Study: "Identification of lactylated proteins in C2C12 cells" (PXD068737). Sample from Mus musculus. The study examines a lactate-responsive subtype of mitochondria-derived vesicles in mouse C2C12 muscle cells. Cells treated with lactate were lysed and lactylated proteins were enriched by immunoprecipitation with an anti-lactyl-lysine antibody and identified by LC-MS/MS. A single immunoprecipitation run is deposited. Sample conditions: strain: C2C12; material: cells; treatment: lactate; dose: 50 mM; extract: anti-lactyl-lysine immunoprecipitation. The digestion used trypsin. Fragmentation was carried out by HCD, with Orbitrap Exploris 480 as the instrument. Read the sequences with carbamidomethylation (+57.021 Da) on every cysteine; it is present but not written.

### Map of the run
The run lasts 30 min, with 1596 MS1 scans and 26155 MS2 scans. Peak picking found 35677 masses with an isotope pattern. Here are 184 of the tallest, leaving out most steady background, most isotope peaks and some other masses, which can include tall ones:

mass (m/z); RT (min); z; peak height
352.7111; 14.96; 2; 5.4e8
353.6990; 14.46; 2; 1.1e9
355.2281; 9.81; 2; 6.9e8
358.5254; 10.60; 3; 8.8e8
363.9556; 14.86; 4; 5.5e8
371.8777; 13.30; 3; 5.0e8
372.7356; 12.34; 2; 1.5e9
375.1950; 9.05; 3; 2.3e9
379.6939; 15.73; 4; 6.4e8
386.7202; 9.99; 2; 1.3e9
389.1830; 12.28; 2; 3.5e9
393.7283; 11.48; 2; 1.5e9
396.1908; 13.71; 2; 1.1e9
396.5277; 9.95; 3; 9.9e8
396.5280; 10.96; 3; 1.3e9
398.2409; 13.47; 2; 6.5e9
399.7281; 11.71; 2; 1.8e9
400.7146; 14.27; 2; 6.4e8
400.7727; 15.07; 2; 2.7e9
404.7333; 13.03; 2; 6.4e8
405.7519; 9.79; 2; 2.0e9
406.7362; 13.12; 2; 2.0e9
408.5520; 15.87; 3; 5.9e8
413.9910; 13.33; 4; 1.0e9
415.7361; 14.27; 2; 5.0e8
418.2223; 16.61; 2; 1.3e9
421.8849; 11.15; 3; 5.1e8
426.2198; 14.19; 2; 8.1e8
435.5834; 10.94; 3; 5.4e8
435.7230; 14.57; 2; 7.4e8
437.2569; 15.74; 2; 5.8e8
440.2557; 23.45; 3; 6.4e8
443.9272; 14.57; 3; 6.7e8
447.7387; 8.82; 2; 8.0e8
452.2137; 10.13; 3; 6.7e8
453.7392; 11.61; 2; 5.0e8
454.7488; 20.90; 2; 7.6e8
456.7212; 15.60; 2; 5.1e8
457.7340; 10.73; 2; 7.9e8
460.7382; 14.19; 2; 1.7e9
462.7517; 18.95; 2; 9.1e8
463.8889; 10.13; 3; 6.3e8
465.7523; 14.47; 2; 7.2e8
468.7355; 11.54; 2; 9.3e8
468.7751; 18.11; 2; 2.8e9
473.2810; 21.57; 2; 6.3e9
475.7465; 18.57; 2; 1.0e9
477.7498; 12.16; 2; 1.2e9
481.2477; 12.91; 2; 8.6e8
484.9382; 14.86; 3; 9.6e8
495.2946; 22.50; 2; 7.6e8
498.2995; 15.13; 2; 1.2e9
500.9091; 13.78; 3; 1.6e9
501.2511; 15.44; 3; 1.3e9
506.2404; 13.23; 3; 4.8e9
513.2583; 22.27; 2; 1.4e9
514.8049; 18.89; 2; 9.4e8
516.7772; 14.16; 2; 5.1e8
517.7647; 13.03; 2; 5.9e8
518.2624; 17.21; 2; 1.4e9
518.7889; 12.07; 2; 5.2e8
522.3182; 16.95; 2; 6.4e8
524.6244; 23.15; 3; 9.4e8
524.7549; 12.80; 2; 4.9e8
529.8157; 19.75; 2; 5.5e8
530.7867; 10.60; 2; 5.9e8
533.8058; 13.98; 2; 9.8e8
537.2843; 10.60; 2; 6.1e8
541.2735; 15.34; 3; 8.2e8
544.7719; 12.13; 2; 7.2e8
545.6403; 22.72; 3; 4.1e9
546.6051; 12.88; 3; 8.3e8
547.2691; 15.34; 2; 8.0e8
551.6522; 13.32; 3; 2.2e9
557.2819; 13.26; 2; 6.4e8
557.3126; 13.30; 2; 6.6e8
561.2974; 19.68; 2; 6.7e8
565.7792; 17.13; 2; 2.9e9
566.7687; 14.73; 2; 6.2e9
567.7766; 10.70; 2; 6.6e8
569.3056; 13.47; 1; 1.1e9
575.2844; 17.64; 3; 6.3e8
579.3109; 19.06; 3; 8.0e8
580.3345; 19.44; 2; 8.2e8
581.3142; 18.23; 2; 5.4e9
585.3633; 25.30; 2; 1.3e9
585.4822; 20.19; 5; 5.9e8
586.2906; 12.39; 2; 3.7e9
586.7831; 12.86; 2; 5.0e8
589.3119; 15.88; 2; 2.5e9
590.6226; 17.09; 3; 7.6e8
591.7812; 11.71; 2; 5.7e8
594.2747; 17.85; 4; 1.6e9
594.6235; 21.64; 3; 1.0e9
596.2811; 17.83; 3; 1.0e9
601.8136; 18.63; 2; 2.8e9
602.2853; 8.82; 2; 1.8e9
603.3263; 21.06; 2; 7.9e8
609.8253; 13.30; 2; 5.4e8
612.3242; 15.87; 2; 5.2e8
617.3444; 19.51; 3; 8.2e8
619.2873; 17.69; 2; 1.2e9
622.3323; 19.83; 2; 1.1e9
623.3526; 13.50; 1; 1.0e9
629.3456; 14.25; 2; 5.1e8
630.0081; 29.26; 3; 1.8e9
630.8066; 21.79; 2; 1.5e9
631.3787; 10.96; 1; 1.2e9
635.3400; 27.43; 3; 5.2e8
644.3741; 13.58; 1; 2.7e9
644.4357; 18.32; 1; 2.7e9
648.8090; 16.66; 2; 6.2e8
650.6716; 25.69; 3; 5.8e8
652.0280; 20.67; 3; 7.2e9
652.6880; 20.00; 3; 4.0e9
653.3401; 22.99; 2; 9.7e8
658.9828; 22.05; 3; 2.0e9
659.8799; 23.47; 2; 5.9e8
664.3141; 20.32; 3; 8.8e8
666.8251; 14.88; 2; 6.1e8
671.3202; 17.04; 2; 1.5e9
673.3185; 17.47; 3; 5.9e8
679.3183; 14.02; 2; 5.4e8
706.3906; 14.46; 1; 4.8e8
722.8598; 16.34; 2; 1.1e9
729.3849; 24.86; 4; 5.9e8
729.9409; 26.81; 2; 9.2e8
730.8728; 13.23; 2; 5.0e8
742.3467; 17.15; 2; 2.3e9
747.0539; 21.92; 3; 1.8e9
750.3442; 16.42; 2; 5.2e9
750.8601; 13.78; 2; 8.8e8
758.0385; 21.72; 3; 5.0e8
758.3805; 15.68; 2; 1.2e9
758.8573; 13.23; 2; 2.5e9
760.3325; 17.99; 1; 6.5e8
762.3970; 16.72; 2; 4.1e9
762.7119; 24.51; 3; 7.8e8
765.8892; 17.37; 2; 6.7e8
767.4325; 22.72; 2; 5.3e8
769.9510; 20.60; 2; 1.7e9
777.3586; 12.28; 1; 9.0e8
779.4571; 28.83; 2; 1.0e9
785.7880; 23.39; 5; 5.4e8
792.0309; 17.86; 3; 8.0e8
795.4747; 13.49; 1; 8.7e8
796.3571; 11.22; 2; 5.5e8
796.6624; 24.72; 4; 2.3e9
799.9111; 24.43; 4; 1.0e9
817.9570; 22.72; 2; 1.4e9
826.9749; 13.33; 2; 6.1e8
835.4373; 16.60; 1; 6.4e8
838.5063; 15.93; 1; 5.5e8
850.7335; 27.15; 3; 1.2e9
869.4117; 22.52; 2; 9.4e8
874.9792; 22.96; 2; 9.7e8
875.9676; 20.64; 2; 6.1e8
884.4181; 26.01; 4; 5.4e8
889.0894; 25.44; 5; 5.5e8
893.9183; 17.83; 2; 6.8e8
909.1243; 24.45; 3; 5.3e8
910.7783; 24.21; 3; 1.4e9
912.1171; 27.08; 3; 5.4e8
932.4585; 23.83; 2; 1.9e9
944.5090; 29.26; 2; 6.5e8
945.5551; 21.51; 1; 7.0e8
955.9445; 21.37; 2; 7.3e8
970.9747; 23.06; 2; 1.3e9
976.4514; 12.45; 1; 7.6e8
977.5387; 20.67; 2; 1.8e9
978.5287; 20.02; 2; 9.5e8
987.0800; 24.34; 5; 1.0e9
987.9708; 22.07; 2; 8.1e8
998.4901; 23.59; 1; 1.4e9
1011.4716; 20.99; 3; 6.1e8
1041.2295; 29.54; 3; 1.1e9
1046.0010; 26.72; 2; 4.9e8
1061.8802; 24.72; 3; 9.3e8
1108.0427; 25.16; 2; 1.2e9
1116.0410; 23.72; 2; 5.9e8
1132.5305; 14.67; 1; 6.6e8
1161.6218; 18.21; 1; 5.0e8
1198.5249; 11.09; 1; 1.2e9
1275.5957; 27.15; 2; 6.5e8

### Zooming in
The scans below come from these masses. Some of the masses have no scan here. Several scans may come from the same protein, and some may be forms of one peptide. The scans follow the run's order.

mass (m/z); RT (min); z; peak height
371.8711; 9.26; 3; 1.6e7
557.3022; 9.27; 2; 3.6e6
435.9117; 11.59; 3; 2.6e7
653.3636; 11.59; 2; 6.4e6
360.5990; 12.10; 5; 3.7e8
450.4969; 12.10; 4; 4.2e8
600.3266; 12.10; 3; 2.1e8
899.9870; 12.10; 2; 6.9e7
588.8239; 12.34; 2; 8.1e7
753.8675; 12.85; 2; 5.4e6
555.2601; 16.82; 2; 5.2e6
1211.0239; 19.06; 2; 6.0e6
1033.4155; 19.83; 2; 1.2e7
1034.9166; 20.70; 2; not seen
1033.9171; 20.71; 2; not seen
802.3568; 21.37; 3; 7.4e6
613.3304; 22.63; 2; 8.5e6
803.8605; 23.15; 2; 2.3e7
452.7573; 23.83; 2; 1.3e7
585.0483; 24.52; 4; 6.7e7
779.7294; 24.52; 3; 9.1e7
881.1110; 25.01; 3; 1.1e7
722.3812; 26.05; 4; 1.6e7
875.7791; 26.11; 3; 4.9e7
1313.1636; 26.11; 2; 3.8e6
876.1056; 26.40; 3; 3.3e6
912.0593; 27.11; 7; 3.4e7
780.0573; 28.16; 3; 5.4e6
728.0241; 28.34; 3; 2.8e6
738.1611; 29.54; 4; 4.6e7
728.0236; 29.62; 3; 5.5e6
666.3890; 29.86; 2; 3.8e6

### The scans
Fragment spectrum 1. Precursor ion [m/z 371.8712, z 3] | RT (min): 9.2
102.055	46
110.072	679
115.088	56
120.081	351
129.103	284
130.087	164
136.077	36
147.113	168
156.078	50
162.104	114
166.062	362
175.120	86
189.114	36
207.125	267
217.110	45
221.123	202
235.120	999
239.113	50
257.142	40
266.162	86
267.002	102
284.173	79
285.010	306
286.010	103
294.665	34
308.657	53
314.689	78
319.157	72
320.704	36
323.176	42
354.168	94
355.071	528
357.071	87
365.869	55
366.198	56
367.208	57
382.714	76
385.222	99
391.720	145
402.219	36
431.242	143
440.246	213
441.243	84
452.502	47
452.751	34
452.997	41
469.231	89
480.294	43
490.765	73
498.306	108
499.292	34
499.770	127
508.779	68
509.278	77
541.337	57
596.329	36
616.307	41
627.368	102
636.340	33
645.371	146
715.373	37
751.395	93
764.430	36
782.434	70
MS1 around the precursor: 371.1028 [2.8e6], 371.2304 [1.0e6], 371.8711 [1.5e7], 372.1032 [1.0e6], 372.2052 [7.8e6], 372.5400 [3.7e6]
Candidates:
#1 PHPHFLTHK, 99%
From: Unconventional myosin-Ic (Myo1c, Q9WTI7)
Ion assignments:
110.07 → Imm-H
120.08 → Imm-F
129.10 → y1-18
130.09 → y1-17
147.11 → y1
207.13 → a2
217.11 → b2-18
235.12 → b2
239.11 → int(TH)
266.16 → y2-18
284.17 → y2
308.66 → b5(2+)
365.87 → prec-18(3+)
366.20 → prec-17(3+)
367.21 → y3-18
382.71 → y6-18(2+)
385.22 → y3
391.72 → y6(2+)
431.24 → y7-18(2+)
440.25 → y7(2+)
469.23 → b4
480.29 → y4-18
498.31 → y4
499.77 → y8-18(2+)
508.78 → y8(2+)
509.28 → y8(2+)+i
616.31 → b5
627.37 → y5-18
645.37 → y5
764.43 → y6-18
782.43 → y6

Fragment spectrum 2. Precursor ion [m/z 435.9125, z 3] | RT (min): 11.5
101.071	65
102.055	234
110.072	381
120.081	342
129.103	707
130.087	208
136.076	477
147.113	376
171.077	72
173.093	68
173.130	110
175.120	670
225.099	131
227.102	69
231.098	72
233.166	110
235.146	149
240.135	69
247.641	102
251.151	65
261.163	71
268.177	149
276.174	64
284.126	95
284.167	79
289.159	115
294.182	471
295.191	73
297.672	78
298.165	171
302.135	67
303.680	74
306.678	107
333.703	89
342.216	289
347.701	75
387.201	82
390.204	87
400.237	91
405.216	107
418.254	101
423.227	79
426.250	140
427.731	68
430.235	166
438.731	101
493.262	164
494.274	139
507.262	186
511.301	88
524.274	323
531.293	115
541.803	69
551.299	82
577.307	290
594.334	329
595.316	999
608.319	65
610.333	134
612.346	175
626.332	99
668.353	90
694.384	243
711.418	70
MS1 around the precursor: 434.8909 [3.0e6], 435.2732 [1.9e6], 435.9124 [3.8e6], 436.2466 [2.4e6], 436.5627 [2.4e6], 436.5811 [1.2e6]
Candidates:
#1 KRPETVATQ(+0.98)FK, 99%
From: Unconventional myosin-Ic (Myo1c, Q9WTI7)
Ion assignments:
102.06 → Imm-E
120.08 → Imm-F
129.10 → y1-18
130.09 → y1-17
147.11 → y1
173.09 → int(AT)
227.10 → int(PE)
231.10 → int(ET)
247.64 → b4-17(2+)
268.18 → b2-17
276.17 → y2-18
284.13 → int(ATQ(+0.98)-18)
294.18 → y2
297.67 → b5-18(2+)
298.17 → b5-17(2+)
302.14 → int(ATQ(+0.98))
306.68 → b5(2+)
347.70 → b6-17(2+)
405.22 → y3-18
423.23 → y3
430.24 → prec-17(3+)
494.27 → b4-17
511.30 → b4
524.27 → y4
594.33 → b5-18
595.32 → y5
612.35 → b5
694.38 → y6
711.42 → b6

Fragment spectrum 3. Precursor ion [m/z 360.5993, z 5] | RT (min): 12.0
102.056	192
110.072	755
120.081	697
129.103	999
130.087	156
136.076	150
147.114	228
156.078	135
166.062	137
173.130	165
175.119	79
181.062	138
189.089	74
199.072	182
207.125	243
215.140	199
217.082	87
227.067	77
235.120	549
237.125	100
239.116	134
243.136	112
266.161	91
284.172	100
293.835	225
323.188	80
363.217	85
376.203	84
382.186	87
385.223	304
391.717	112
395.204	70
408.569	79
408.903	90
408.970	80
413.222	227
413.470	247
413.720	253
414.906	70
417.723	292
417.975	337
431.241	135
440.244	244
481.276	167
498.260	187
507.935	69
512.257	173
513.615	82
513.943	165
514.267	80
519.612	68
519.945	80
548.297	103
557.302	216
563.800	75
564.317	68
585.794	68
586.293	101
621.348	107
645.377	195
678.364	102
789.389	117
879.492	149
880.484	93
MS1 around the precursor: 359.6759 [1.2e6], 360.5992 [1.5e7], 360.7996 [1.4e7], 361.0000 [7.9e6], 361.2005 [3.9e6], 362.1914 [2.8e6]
Relative to scan 1, the neutral mass is about 685.37 Da heavier. Shared peaks include scan 1's y1, y2, y3, y5, y6(2+) and y7(2+).
Candidates:
#1 LEDTVKPHPHFLTHK, 99%
From: Unconventional myosin-Ic (Myo1c, Q9WTI7)
Ion assignments:
102.06 → Imm-E
110.07 → Imm-H
120.08 → Imm-F
129.10 → y1-18
130.09 → y1-17
147.11 → y1
215.14 → a2
243.14 → b2
266.16 → y2-18
284.17 → y2
293.84 → y7(3+)
323.19 → y5(2+)
363.22 → int(KPH)
382.19 → int(PHF)
385.22 → y3
391.72 → y6(2+)
431.24 → y7-18(2+)
440.24 → y7(2+)
481.28 → y12(3+)
519.61 → y13(3+)
519.95 → y13(3+)+i
548.30 → y9-18(2+)
557.30 → y9(2+)
621.35 → y10(2+)
645.38 → y5
879.49 → y7

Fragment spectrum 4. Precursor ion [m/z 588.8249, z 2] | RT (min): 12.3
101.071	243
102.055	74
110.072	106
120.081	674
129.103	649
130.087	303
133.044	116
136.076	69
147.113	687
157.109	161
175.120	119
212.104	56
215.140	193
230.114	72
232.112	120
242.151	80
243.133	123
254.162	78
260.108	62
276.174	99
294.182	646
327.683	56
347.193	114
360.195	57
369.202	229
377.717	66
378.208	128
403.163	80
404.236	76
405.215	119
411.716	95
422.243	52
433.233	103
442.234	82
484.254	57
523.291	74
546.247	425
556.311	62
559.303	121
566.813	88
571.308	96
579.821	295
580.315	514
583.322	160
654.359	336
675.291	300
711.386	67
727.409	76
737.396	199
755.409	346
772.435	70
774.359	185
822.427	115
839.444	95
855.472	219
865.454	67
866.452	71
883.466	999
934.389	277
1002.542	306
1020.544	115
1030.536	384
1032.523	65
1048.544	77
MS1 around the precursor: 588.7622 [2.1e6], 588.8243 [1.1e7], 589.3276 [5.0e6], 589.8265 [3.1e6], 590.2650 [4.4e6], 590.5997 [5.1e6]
Candidates:
#1 RPETVATQFK, 99%
From: Unconventional myosin-Ic (Myo1c, Q9WTI7)
Ion assignments:
101.07 → Imm-Q
102.06 → Imm-E
120.08 → Imm-F
129.10 → y1-18
130.09 → y1-17
147.11 → y1
212.10 → int(TQ-18)
230.11 → int(TQ)
254.16 → b2
276.17 → y2-18
294.18 → y2
327.68 → b6(2+)
369.20 → b7-18(2+)
378.21 → b7(2+)
405.22 → y3-17
422.24 → y3
433.23 → b8-18(2+)
442.23 → b8(2+)
484.25 → b4
523.29 → y4
579.82 → prec-18(2+)
580.32 → prec-17(2+)
583.32 → b5
654.36 → b6
727.41 → a7
737.40 → b7-18
755.41 → b7
855.47 → a8
865.45 → b8-18
866.45 → b8-18+i
883.47 → b8
1002.54 → a9
1020.54 → y9
1030.54 → b9
Probably co-isolated: LECVEPNCR/2 at m/z 588.76, with y1 175.12, b2 243.13, y4 546.25, y5 675.29, y6 774.36, y7 934.39

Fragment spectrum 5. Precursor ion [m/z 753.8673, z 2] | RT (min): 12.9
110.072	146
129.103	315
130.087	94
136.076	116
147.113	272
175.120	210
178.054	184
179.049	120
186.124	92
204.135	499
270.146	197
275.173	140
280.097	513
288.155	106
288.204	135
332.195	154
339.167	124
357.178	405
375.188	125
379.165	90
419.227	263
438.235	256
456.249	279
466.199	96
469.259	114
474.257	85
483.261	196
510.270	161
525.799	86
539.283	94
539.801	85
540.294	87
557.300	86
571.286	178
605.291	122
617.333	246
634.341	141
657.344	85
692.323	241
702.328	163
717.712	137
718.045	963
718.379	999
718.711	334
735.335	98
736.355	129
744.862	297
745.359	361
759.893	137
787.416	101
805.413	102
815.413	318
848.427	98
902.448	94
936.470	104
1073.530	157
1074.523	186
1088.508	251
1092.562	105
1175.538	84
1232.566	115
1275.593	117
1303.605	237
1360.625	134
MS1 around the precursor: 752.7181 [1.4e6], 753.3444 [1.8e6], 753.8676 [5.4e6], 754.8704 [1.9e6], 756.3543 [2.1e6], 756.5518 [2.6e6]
Candidates:
#1 RDQ(+0.98)AVMISGESGAGK, 95%
From: Unconventional myosin-Ic (Myo1c, Q9WTI7)
Ion assignments:
129.10 → y1-18
130.09 → y1-17
147.11 → y1
186.12 → y2-18
204.14 → y2
275.17 → y3
332.20 → y4
419.23 → y5
571.29 → b5
605.29 → y7
692.32 → y8
702.33 → b6
744.86 → prec-18(2+)
745.36 → prec-17(2+)
787.42 → a7
805.41 → y9
815.41 → b7
902.45 → b8
1088.51 → b10
1175.54 → b11
1232.57 → b12
1303.61 → b13
1360.63 → b14

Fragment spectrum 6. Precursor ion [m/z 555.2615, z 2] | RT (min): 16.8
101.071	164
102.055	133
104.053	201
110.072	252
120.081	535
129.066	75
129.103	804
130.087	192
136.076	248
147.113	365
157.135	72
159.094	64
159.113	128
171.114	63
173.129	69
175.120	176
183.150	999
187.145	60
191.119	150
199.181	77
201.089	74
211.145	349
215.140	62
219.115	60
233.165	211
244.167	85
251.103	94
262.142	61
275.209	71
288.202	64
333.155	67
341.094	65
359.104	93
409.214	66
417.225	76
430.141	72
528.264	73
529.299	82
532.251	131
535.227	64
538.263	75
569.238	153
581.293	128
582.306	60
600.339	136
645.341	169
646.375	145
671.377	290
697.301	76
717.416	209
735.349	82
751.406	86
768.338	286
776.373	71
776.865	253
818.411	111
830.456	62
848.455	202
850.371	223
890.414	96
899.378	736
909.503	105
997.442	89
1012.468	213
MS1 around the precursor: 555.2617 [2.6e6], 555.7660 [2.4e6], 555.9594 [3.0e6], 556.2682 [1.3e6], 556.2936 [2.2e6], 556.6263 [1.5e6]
Candidates:
#1 PIMAQCFDK, 99%
From: Unconventional myosin-Ic (Myo1c, Q9WTI7)
Ion assignments:
101.07 → Imm-Q
104.05 → Imm-M
120.08 → Imm-F
129.10 → y1-18
130.09 → y1-17
147.11 → y1
183.15 → a2
211.15 → b2
262.14 → y2
409.21 → y3
569.24 → y4
697.30 → y5
768.34 → y6
899.38 → y7
1012.47 → y8

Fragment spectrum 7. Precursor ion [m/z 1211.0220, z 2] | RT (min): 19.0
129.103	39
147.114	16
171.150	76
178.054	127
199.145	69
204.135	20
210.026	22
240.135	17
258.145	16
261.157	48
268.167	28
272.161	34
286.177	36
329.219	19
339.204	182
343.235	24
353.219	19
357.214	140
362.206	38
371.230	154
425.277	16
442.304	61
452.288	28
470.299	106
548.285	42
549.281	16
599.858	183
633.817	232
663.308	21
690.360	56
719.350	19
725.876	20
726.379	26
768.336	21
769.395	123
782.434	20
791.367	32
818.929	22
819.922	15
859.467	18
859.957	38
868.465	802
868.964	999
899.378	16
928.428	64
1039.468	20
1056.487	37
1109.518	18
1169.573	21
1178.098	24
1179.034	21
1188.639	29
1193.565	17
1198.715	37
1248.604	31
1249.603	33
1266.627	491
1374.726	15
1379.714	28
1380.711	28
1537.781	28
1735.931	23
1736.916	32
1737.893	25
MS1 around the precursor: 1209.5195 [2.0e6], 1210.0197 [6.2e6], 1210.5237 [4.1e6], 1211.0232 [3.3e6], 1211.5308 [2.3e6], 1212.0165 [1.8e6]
Candidates:
#1 NLKETMCSSM(+15.99)NPIMAQCFDK, 35%
#2 NLKETM(+15.99)CSSMNPIMAQCFDK, 25%
The site of the modification is ambiguous.
From: Unconventional myosin-Ic (Myo1c, Q9WTI7), if the peptide is right
Ion assignments (top candidate):
129.10 → y1-18
147.11 → y1
339.20 → b3-17
768.34 → y6
899.38 → y7
1109.52 → y9

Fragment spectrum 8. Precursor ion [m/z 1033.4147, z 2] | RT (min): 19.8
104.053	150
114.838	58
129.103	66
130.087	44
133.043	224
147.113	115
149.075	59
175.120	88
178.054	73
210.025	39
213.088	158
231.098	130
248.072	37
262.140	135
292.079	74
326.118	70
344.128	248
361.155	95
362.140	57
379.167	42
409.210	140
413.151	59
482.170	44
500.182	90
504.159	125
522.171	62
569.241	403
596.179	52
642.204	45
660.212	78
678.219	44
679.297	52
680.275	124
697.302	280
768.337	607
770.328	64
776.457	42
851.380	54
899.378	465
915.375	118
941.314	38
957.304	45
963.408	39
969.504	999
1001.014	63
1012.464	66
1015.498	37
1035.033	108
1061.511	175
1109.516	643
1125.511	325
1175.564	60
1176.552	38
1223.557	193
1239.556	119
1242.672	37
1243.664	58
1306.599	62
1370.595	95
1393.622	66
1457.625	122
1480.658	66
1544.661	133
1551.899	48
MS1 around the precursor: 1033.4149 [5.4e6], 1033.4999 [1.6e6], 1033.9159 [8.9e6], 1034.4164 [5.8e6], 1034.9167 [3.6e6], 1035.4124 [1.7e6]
Relative to scan 6, the neutral mass is about 956.31 Da heavier. The peaks in common include that scan's y1, y2, y3, y4, y5, y6, y7 and y8.
Candidates:
#1 ETMCSSM(+15.99)NPIMAQCFDK, 99%
From: Unconventional myosin-Ic (Myo1c, Q9WTI7)
Ion assignments:
104.05 → Imm-M
129.10 → y1-18
130.09 → y1-17
133.04 → Imm-C(cam)
147.11 → y1
213.09 → b2-18
231.10 → b2
248.07 → int(CS)
262.14 → y2
292.08 → int(MC)
344.13 → b3-18
362.14 → b3
409.21 → y3
504.16 → b4-18
522.17 → b4
569.24 → y4
678.22 → b6-18
680.28 → y5-17
697.30 → y5
768.34 → y6
899.38 → y7
1012.46 → y8
1109.52 → y9
1223.56 → y10
1306.60 → y11-64
1370.60 → y11
1393.62 → y12-64
1457.63 → y12
1480.66 → y13-64
1544.66 → y13

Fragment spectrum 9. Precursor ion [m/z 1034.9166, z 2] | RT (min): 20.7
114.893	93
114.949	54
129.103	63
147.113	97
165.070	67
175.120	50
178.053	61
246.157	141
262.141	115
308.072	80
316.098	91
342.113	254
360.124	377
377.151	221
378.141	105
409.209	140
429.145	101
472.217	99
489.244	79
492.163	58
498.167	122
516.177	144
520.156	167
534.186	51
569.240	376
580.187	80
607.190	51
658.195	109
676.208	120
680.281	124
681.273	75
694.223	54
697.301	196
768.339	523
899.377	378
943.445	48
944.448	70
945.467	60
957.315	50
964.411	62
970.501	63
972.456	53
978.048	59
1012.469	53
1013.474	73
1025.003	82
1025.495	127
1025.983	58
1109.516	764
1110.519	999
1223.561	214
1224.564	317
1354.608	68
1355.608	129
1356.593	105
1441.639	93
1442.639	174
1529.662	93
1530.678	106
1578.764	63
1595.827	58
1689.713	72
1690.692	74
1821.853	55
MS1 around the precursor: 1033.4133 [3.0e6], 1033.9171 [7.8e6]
Candidates:
#1 ETM(+15.99)CSSMNPIMAQCFDK at M+3, 99%
From: Unconventional myosin-Ic (Myo1c, Q9WTI7)
Ion assignments:
129.10 → y1-18
147.11 → y1
262.14 → y2
308.07 → int(M(+15.99)C)
360.12 → b3-18
409.21 → y3
520.16 → b4-18
569.24 → y4
607.19 → b5-18
680.28 → y5-17
694.22 → b6-18
697.30 → y5
768.34 → y6
899.38 → y7
957.32 → b8
1012.47 → y8
1013.47 → y8+i
1109.52 → y9
1110.52 → y9+i
1223.56 → y10
1224.56 → y10+i
1354.61 → y11
1355.61 → y11+i
1441.64 → y12
1442.64 → y12+i

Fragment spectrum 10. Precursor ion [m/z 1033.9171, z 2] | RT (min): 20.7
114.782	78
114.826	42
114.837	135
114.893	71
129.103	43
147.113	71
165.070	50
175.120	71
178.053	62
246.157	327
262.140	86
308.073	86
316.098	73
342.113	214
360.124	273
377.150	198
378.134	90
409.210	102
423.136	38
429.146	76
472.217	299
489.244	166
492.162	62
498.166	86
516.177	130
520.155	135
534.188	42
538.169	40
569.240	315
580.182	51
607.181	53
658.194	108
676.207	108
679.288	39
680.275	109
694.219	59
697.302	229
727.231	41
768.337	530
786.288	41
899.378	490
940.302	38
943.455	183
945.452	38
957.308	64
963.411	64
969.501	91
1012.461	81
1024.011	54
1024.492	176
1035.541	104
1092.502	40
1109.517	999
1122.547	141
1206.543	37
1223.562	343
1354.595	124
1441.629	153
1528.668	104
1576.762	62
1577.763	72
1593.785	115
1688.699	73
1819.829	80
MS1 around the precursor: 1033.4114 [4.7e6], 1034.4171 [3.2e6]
Candidates:
#1 ETM(+15.99)CSSMNPIMAQCFDK at M+1, 99%
From: Unconventional myosin-Ic (Myo1c, Q9WTI7)
Ion assignments:
129.10 → y1-18
147.11 → y1
262.14 → y2
308.07 → int(M(+15.99)C)
360.12 → b3-18
378.13 → b3
409.21 → y3
423.14 → int(CFD)
520.16 → b4-18
538.17 → b4
569.24 → y4
607.18 → b5-18
679.29 → y5-18
680.28 → y5-17
694.22 → b6-18
697.30 → y5
768.34 → y6
899.38 → y7
957.31 → b8
1012.46 → y8
1109.52 → y9
1206.54 → y10-17
1223.56 → y10
1354.60 → y11
1441.63 → y12
1528.67 → y13
1688.70 → y14

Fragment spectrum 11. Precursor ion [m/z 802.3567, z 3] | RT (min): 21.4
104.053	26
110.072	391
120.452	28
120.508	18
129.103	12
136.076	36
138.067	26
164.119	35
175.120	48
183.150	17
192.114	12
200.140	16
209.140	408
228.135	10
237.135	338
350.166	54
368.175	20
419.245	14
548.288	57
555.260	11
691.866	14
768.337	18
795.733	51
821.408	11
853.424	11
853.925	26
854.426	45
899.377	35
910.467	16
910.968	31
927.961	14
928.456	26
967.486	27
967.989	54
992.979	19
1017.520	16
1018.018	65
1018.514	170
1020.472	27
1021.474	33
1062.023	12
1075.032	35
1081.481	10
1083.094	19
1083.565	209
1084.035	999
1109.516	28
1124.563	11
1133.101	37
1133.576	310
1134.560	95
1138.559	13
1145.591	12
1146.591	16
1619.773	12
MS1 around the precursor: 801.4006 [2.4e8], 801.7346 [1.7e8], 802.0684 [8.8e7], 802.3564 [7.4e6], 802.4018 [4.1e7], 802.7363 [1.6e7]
Against scan 8, this peptide measures about 339.23 Da heavier. The peaks in common include that scan's y6, y7 and y9.
Candidates:
#1 NLKETMCSSMNPIMAQCFDK, 60%
From: Unconventional myosin-Ic (Myo1c, Q9WTI7), if the peptide is right
Ion assignments:
104.05 → Imm-M
129.10 → y1-18
200.14 → a2
228.14 → b2
555.26 → y9(2+)
768.34 → y6
899.38 → y7
1109.52 → y9

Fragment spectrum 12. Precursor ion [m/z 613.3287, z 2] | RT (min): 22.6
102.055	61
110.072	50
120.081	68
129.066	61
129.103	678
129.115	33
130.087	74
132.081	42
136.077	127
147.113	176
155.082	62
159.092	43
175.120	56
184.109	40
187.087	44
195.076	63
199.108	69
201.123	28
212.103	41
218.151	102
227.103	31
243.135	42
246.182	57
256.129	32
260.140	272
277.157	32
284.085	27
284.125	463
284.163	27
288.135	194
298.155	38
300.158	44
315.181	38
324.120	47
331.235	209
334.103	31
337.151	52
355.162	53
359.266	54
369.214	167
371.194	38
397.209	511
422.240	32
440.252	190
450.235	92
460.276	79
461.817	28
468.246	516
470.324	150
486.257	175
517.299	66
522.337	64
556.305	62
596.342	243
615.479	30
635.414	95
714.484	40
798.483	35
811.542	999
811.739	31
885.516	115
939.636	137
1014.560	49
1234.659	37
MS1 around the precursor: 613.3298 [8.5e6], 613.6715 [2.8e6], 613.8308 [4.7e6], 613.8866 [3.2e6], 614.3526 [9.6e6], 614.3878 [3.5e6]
Candidates:
#1 NPQ(+0.98)SYLYLVK, 90%
From: Unconventional myosin-Ic (Myo1c, Q9WTI7)
Ion assignments:
129.10 → y1-18
130.09 → y1-17
136.08 → Imm-Y
147.11 → y1
184.11 → a2
195.08 → b2-17
212.10 → b2
246.18 → y2
324.12 → b3-17
359.27 → y3
522.34 → y4
556.31 → y9(2+)
635.41 → y5
798.48 → y6
885.52 → y7
1014.56 → y8

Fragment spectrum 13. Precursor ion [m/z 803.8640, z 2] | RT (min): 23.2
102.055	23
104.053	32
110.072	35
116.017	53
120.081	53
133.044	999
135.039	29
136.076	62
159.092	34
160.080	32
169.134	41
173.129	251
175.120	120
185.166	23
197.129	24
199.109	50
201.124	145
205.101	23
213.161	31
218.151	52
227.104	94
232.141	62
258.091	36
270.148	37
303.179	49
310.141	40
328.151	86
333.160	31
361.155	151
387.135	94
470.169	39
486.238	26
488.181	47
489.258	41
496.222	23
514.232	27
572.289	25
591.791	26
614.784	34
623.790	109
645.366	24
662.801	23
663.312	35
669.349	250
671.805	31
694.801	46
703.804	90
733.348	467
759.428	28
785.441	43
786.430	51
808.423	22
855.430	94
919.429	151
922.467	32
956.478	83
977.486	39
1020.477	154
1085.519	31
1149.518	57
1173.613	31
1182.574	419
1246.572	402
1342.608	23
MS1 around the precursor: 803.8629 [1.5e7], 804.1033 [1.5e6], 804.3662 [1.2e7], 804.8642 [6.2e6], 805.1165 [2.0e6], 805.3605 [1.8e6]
Candidates:
#1 SLCPETWPM(+15.99)WAGR, 98%
From: Unconventional myosin-Ic (Myo1c, Q9WTI7)
Ion assignments:
102.06 → Imm-E
104.05 → Imm-M
133.04 → Imm-C(cam)
159.09 → Imm-W
173.13 → a2
175.12 → y1
199.11 → int(PE-28)
201.12 → b2
227.10 → int(PE)
232.14 → y2
258.09 → int(CP)
303.18 → y3
310.14 → int(PET-18)
328.15 → int(PET)
333.16 → a3
361.16 → b3
387.14 → int(CPE)
488.18 → int(CPET)
489.26 → y4
514.23 → int(PETW)
591.79 → y10-64(2+)
614.78 → y10-18(2+)
623.79 → y10(2+)
669.35 → y6-64
671.81 → y11-64(2+)
694.80 → y11-18(2+)
703.80 → y11(2+)
733.35 → y6
855.43 → y7-64
919.43 → y7
956.48 → y8-64
1020.48 → y8
1085.52 → y9-64
1149.52 → y9
1182.57 → y10-64
1246.57 → y10
1342.61 → y11-64

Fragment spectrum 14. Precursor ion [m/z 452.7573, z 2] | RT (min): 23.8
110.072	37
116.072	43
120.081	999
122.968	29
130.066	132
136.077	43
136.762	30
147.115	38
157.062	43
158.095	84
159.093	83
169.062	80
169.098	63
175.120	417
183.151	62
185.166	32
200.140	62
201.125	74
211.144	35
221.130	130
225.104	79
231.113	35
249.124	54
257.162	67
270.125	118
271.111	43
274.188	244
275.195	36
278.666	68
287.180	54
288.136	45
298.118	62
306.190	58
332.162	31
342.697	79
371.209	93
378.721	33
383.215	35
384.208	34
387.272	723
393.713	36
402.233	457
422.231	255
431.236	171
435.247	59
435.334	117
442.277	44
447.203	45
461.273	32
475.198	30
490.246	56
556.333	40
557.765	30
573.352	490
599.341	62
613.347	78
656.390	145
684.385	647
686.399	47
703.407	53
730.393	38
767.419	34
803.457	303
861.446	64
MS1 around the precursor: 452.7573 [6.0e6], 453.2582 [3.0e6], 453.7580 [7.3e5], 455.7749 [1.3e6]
Candidates:
#1 TFT(-18.01)WLVR, 90%
From: Unconventional myosin-Ic (Myo1c, Q9WTI7)
Ion assignments:
120.08 → Imm-F
158.10 → y1-17
159.09 → Imm-W
175.12 → y1
221.13 → a2
231.11 → b2-18
249.12 → b2
257.16 → y2-17
270.13 → int(T(-18.01)W)
274.19 → y2
278.67 → y4-17(2+)
287.18 → y4(2+)
332.16 → b3
387.27 → y3
402.23 → y6(2+)
573.35 → y4
656.39 → y5
730.39 → b6
803.46 → y6

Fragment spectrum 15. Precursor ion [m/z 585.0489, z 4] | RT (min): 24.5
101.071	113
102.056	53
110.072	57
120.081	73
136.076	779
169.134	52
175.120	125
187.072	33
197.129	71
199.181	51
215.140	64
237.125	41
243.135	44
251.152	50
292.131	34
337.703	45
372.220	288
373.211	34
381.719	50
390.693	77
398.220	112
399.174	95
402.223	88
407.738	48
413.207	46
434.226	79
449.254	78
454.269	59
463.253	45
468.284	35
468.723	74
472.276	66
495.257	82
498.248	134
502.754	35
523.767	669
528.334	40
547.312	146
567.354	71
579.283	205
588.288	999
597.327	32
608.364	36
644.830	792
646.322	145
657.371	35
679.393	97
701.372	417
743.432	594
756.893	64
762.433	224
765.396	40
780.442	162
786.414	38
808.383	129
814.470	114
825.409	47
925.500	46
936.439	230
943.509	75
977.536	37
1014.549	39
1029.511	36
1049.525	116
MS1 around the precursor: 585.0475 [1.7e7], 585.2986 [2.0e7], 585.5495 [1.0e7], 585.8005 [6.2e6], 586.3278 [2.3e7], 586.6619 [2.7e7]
Candidates:
#1 NFHVFYQLLEGGEEETLRR, 99%
From: Unconventional myosin-Ic (Myo1c, Q9WTI7)
Ion assignments:
101.07 → Imm-Q
102.06 → Imm-E
110.07 → Imm-H
120.08 → Imm-F
136.08 → Imm-Y
175.12 → y1
187.07 → int(EG)
197.13 → int(TL-18)
215.14 → int(TL)
243.14 → int(LE)
292.13 → int(YQ)
337.70 → y5(2+)
399.17 → b3
402.22 → y6(2+)
468.72 → b7(2+)
495.26 → y8(2+)
498.25 → b4
523.77 → y9(2+)
579.28 → y10-18(2+)
588.29 → y10(2+)
644.83 → y11(2+)
646.32 → b10(2+)
657.37 → y5-17
701.37 → y12(2+)
756.89 → y13-17(2+)
765.40 → y13(2+)
786.41 → y6-17
808.38 → b6
936.44 → b7
1029.51 → y9-17
1049.53 → b8

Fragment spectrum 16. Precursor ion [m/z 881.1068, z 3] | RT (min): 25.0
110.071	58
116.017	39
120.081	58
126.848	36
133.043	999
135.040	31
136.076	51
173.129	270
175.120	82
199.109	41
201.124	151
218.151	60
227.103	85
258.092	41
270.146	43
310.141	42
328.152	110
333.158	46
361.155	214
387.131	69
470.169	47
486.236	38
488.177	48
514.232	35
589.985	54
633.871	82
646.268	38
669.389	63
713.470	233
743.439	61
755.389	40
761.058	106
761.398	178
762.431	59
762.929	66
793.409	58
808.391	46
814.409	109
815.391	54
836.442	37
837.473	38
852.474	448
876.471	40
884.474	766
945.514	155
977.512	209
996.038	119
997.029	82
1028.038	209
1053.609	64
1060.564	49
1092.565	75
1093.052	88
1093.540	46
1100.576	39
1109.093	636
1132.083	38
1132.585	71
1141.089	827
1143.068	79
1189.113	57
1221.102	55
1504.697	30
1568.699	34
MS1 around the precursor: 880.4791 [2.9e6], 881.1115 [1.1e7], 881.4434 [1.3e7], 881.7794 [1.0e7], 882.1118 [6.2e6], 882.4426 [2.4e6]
Relative to scan 13, the neutral mass is about 1034.59 Da heavier. The peaks in common include scan 13's b2, b3 and y1. Moved by the same mass, divided by the ion's charge: scan 13's y10(2+) to 1141.09 (y20(2+) here), y11(2+) to 1221.10 (y21(2+) here).
Candidates:
#1 SLCPETWPM(+15.99)WAGRPQDGVAVLVR, 99%
From: Unconventional myosin-Ic (Myo1c, Q9WTI7)
Ion assignments:
133.04 → Imm-C(cam)
173.13 → a2
175.12 → y1
199.11 → int(PE-28)
201.12 → b2
227.10 → int(PE)
258.09 → int(CP)
310.14 → int(PET-18)
328.15 → int(PET)
333.16 → a3
361.16 → b3
514.23 → int(PETW)
633.87 → y12(2+)
669.39 → y13(2+)
713.47 → y7
761.06 → y20(3+)
761.40 → y20(3+)+i
762.43 → y14(2+)
762.93 → y14(2+)+i
814.41 → y21(3+)
852.47 → y16-64(2+)
884.47 → y16(2+)
945.51 → y17-64(2+)
977.51 → y17(2+)
996.04 → y18-64(2+)
1028.04 → y18(2+)
1053.61 → y10
1060.56 → y19-64(2+)
1092.57 → y19(2+)
1109.09 → y20-64(2+)
1132.08 → y20-18(2+)
1132.59 → y20-18(2+)+i
1141.09 → y20(2+)
1221.10 → y21(2+)

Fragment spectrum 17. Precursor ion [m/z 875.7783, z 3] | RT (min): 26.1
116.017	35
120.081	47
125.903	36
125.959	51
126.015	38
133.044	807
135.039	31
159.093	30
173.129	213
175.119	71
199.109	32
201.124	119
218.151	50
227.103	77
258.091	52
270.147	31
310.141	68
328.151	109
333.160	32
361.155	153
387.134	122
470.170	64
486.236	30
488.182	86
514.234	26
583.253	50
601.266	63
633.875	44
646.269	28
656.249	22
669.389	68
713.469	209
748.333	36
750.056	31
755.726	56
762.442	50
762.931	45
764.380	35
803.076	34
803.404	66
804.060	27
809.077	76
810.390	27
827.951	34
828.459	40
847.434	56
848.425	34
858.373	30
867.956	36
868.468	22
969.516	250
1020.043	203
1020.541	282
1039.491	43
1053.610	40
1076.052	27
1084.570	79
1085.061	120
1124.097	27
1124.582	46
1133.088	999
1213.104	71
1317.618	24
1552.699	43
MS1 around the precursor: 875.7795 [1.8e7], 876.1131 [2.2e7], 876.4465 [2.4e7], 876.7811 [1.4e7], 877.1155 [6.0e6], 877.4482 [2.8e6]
Compared with scan 16, this peptide measures about 15.99 Da lighter. The peaks in common include scan 16's b2, b3, y1, y7, y10, y12(2+) and y13(2+). Shifted by that mass, divided by the ion's charge: scan 16's y17(2+) to 969.52, y18(2+) to 1020.04, y19(2+) to 1084.57, y20(2+) to 1133.09, y20(3+) to 755.73.
Candidates:
#1 SLCPETWPMWAGRPQDGVAVLVR, 99%
From: Unconventional myosin-Ic (Myo1c, Q9WTI7)
Ion assignments:
133.04 → Imm-C(cam)
159.09 → Imm-W
173.13 → a2
175.12 → y1
199.11 → int(PE-28)
201.12 → b2
227.10 → int(PE)
258.09 → int(CP)
310.14 → int(PET-18)
328.15 → int(PET)
333.16 → a3
361.16 → b3
387.13 → int(CPE)
488.18 → int(CPET)
514.23 → int(PETW)
601.27 → int(WPMW)
633.88 → y12(2+)
669.39 → y13(2+)
713.47 → y7
755.73 → y20(3+)
809.08 → y21(3+)
827.95 → y15(2+)
828.46 → y15(2+)+i
867.96 → y16-17(2+)
969.52 → y17(2+)
1020.04 → y18(2+)
1020.54 → y18(2+)+i
1053.61 → y10
1076.05 → y19-17(2+)
1084.57 → y19(2+)
1124.58 → y20-17(2+)
1133.09 → y20(2+)
1213.10 → y21(2+)

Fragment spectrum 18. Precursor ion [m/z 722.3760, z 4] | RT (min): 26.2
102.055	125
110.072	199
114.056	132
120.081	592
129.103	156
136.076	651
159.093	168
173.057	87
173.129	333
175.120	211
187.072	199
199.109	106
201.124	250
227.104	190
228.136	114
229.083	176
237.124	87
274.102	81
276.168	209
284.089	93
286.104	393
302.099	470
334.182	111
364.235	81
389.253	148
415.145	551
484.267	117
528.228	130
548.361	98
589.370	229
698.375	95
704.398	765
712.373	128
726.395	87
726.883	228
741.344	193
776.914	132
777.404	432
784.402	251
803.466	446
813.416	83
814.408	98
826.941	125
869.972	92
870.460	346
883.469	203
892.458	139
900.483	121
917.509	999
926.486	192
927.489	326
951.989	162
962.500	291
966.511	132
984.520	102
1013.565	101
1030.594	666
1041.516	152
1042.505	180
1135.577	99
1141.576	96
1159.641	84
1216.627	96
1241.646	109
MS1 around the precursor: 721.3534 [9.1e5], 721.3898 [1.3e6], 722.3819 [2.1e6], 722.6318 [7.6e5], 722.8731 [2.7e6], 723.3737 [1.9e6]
Candidates:
#1 LLHYAGEVTYSVTGFLDKN(+0.98)NDLLFR, 50%
#2 LLHYAGEVTYSVTGFLDKNN(+0.98)DLLFR, 45%
The site of the modification is ambiguous.
From: Unconventional myosin-Ic (Myo1c, Q9WTI7)
Ion assignments (top candidate):
102.06 → Imm-E
110.07 → Imm-H
120.08 → Imm-F
136.08 → Imm-Y
175.12 → y1
364.24 → b3
548.36 → y4
698.38 → y11(2+)
726.88 → y12(2+)
777.40 → y13(2+)
784.40 → b7
826.94 → y14(2+)
870.46 → y15(2+)
883.47 → b8
892.46 → y7
951.99 → y16(2+)
966.51 → b9-18
984.52 → b9
1135.58 → y9

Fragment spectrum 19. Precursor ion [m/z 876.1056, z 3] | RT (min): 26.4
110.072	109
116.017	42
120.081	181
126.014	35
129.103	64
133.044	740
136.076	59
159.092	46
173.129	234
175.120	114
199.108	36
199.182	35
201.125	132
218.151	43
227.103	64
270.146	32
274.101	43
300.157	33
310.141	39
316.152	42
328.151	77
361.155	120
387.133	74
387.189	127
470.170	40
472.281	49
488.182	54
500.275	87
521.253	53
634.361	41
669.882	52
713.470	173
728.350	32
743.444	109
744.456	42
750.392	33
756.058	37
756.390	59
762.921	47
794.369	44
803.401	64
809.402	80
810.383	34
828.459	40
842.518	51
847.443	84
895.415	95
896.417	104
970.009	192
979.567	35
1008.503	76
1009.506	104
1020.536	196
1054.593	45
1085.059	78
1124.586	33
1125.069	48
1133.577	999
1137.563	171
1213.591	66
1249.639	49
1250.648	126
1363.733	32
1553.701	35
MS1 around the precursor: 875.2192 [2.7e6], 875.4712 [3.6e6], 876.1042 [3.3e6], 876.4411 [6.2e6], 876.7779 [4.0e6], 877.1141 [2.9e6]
Against scan 17, this peptide measures about 0.98 Da heavier. The peaks in common include scan 17's b2, b3, y1 and y7. Moved by the same mass, divided by the ion's charge: that scan's y10 to 1054.59, y12(2+) to 634.36, y13(2+) to 669.88, y17(2+) to 970.01, y18(2+) to 1020.54.
Candidates:
#1 SLCPETWPMWAGRPQ(+0.98)DGVAVLVR, 95%
From: Unconventional myosin-Ic (Myo1c, Q9WTI7)
Ion assignments:
133.04 → Imm-C(cam)
159.09 → Imm-W
173.13 → a2
175.12 → y1
199.11 → int(PE-28)
201.13 → b2
227.10 → int(PE)
310.14 → int(PET-18)
328.15 → int(PET)
361.16 → b3
387.13 → int(CPE)
488.18 → int(CPET)
634.36 → y12(2+)
669.88 → y13(2+)
713.47 → y7
756.06 → y20(3+)
756.39 → y20(3+)+i
762.92 → y14(2+)
809.40 → y21(3+)
970.01 → y17(2+)
1020.54 → y18(2+)
1054.59 → y10
1085.06 → y19(2+)
1124.59 → y20-18(2+)
1125.07 → y20-17(2+)
1133.58 → y20(2+)
1213.59 → y21(2+)

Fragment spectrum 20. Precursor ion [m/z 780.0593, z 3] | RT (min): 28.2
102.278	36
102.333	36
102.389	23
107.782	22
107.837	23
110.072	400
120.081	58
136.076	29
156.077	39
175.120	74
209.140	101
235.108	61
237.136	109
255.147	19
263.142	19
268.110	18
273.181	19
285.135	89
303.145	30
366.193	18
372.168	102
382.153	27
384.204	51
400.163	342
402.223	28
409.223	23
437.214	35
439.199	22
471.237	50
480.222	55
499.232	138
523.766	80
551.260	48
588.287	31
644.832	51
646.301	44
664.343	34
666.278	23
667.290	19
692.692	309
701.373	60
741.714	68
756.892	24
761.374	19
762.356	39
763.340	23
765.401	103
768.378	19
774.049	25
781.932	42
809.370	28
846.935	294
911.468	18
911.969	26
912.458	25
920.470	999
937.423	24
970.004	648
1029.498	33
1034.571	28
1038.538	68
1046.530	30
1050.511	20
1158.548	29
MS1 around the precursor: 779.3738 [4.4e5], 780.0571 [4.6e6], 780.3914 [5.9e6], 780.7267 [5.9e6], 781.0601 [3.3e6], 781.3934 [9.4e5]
Relative to scan 15, this peptide measures about 0.99 Da heavier. The peaks in common include that scan's y1, y6(2+), y9(2+), y10(2+), y11(2+), y12(2+) and y13(2+). Shifted by that mass: that scan's b3 to 400.16, b4 to 499.23, b6 to 809.37, b7 to 937.42, b8 to 1050.51.
Candidates:
#1 N(+0.98)FHVFYQLLEGGEEETLRR, 98%
From: Unconventional myosin-Ic (Myo1c, Q9WTI7)
Ion assignments:
110.07 → Imm-H
120.08 → Imm-F
136.08 → Imm-Y
175.12 → y1
209.14 → int(HV-28)
235.11 → a2
237.14 → int(HV)
273.18 → y4(2+)
285.14 → int(FH)
372.17 → a3
382.15 → b3-18
384.20 → int(FHV)
400.16 → b3
402.22 → y6(2+)
439.20 → int(FYQ)
471.24 → a4
499.23 → b4
523.77 → y9(2+)
588.29 → y10(2+)
644.83 → y11(2+)
646.30 → b5
692.69 → y17(3+)
701.37 → y12(2+)
741.71 → y18(3+)
756.89 → y13-17(2+)
765.40 → y13(2+)
774.05 → prec-18(3+)
809.37 → b6
846.94 → y14(2+)
911.47 → y15-18(2+)
911.97 → y15-18(2+)+i
920.47 → y15(2+)
937.42 → b7
970.00 → y16(2+)
1029.50 → y9-17
1038.54 → y17(2+)
1046.53 → y9
1050.51 → b8
1158.55 → y10-17

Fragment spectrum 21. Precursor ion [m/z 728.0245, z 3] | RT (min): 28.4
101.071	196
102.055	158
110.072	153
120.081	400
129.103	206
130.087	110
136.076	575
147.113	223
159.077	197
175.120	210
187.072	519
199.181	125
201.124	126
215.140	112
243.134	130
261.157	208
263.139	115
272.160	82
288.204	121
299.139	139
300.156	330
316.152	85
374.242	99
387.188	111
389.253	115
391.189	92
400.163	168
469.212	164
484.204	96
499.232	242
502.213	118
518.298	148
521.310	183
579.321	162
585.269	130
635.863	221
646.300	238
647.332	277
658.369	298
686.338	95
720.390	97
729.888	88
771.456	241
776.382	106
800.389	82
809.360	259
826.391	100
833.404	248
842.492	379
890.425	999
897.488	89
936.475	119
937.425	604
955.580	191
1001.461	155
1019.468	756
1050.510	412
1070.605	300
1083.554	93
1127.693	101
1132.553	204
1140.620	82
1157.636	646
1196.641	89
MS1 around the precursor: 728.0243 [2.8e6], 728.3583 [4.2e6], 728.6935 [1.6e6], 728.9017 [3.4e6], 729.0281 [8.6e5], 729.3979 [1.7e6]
Compared with scan 20, the neutral mass is about 156.10 Da lighter. The peaks in common include that scan's b3, b4, b5, b6, b7, b8 and y1. Moved by the same mass: that scan's y9 to 890.43 (y8 here).
Candidates:
#1 N(+0.98)FHVFYQLLEGGEEETLR, 95%
From: Unconventional myosin-Ic (Myo1c, Q9WTI7)
Ion assignments:
101.07 → Imm-Q
102.06 → Imm-E
110.07 → Imm-H
120.08 → Imm-F
136.08 → Imm-Y
159.08 → int(EG-28)
175.12 → y1
187.07 → int(EG)
215.14 → int(TL)
243.13 → int(LE)
288.20 → y2
300.16 → int(LEG)
389.25 → y3
400.16 → b3
469.21 → b7(2+)
499.23 → b4
518.30 → y4
646.30 → b5
647.33 → y5
776.38 → y6
809.36 → b6
833.40 → y7
890.43 → y8
937.43 → b7
1001.46 → y9-18
1019.47 → y9
1050.51 → b8
1132.55 → y10

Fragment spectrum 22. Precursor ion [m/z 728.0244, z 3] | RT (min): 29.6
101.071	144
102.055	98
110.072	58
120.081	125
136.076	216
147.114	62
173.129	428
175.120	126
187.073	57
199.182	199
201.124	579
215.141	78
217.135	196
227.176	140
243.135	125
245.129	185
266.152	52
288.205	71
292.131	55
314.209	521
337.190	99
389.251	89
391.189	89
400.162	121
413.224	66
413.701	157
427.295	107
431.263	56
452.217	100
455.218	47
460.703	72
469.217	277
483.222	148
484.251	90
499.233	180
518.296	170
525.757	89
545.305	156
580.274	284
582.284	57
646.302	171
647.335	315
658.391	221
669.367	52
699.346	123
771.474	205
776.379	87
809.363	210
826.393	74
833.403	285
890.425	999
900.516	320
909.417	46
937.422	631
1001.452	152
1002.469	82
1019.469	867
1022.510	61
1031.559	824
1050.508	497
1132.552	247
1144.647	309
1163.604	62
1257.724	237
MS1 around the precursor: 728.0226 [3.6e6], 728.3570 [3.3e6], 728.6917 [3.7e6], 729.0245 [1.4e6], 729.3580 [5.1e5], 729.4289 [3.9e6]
The same precursor as scan 21. The peaks in common include scan 21's y3, y4, y5, y6, y7, y8, y9 and y10.
Candidates:
#1 N(+0.98)FHVFYQLLEGGEEETLR, 95%
From: Unconventional myosin-Ic (Myo1c, Q9WTI7)
Ion assignments:
101.07 → Imm-Q
102.06 → Imm-E
110.07 → Imm-H
120.08 → Imm-F
136.08 → Imm-Y
175.12 → y1
187.07 → int(EG)
199.18 → int(LL-28)
215.14 → int(TL)
227.18 → int(LL)
243.14 → int(LE)
288.21 → y2
292.13 → int(YQ)
389.25 → y3
400.16 → b3
460.70 → b7-17(2+)
469.22 → b7(2+)
499.23 → b4
518.30 → y4
525.76 → b8(2+)
646.30 → b5
647.34 → y5
776.38 → y6
809.36 → b6
833.40 → y7
890.43 → y8
937.42 → b7
1001.45 → y9-18
1019.47 → y9
1022.51 → a8
1050.51 → b8
1132.55 → y10

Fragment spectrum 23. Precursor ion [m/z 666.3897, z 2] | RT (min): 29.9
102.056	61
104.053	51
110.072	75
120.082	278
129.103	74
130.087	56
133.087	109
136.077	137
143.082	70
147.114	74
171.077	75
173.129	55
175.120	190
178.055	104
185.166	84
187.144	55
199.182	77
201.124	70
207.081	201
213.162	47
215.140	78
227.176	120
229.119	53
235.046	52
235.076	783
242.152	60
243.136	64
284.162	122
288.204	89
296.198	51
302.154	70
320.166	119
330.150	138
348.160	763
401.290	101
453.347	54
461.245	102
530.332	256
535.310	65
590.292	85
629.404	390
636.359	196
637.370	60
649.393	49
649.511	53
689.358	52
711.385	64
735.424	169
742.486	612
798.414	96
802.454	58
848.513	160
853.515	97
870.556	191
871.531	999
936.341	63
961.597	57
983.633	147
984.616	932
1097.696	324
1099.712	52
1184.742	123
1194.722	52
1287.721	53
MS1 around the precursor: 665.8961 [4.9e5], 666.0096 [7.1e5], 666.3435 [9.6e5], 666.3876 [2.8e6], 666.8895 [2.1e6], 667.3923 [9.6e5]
Candidates:
#1 M(+15.99)SLLQ(+0.98)LVEILR, 99%
From: Unconventional myosin-Ic (Myo1c, Q9WTI7)
Ion assignments:
102.06 → Imm-E
104.05 → Imm-M
171.08 → b2-64
173.13 → int(SL-28)
175.12 → y1
185.17 → int(LV-28)
199.18 → int(LL-28)
201.12 → int(SL)
207.08 → a2
213.16 → int(LV)
215.14 → int(LQ(+0.98)-28)
227.18 → int(LL)
229.12 → int(VE)
235.08 → b2
243.14 → int(LQ(+0.98))
284.16 → b3-64
288.20 → y2
320.17 → a3
330.15 → b3-18
348.16 → b3
401.29 → y3
461.25 → b4
530.33 → y4
590.29 → b5
629.40 → y5
742.49 → y6
853.52 → y7-18
871.53 → y7
984.62 → y8
1097.70 → y9
1184.74 → y10

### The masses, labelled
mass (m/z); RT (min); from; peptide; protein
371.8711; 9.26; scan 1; PHPHFLTHK; Myo1c
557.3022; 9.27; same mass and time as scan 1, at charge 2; PHPHFLTHK; Myo1c
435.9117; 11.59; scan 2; KRPETVATQ(+0.98)FK; Myo1c
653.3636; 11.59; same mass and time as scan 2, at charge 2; KRPETVATQ(+0.98)FK; Myo1c
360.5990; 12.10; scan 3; LEDTVKPHPHFLTHK; Myo1c
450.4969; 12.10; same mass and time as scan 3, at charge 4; LEDTVKPHPHFLTHK; Myo1c
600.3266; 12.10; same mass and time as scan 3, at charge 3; LEDTVKPHPHFLTHK; Myo1c
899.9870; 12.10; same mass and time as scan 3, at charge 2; LEDTVKPHPHFLTHK; Myo1c
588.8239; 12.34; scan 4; RPETVATQFK; Myo1c
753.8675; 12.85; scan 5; RDQ(+0.98)AVMISGESGAGK; Myo1c
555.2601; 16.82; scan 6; PIMAQCFDK; Myo1c
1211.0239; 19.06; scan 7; NLKETMCSSM(+15.99)NPIMAQCFDK (only a guess); Myo1c, if the peptide is right
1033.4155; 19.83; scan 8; ETMCSSM(+15.99)NPIMAQCFDK; Myo1c
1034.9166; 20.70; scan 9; ETM(+15.99)CSSMNPIMAQCFDK at M+3; Myo1c
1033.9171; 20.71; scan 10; ETM(+15.99)CSSMNPIMAQCFDK at M+1; Myo1c
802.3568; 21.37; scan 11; NLKETMCSSMNPIMAQCFDK (uncertain); Myo1c, if the peptide is right
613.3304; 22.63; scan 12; NPQ(+0.98)SYLYLVK; Myo1c
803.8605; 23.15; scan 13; SLCPETWPM(+15.99)WAGR; Myo1c
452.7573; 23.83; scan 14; TFT(-18.01)WLVR; Myo1c
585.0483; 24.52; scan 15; NFHVFYQLLEGGEEETLRR; Myo1c
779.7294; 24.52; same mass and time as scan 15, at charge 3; NFHVFYQLLEGGEEETLRR; Myo1c
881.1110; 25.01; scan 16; SLCPETWPM(+15.99)WAGRPQDGVAVLVR; Myo1c
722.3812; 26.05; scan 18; LLHYAGEVTYSVTGFLDKN(+0.98)NDLLFR (site uncertain); Myo1c
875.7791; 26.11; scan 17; SLCPETWPMWAGRPQDGVAVLVR; Myo1c
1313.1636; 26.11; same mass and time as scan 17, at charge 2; SLCPETWPMWAGRPQDGVAVLVR; Myo1c
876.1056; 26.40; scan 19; SLCPETWPMWAGRPQ(+0.98)DGVAVLVR; Myo1c
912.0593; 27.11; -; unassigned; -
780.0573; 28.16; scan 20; N(+0.98)FHVFYQLLEGGEEETLRR; Myo1c
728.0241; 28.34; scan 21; N(+0.98)FHVFYQLLEGGEEETLR; Myo1c
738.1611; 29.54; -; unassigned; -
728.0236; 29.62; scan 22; N(+0.98)FHVFYQLLEGGEEETLR; Myo1c
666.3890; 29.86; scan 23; M(+15.99)SLLQ(+0.98)LVEILR; Myo1c

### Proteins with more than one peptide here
- Scans 1, 2, 3, 4, 5, 6, 8, 9, 10, 12, 13, 14, 15, 16, 17, 18, 19, 20, 21, 22 and 23: 15 peptides of Unconventional myosin-Ic (Myo1c, Q9WTI7). These scans cover residues 132-146, 236-254, 260-269, 389-395, 513-527, 544-568, 572-588, 595-616 and 677-699 of its 1063 residues. Scans 7 and 11 may belong here too.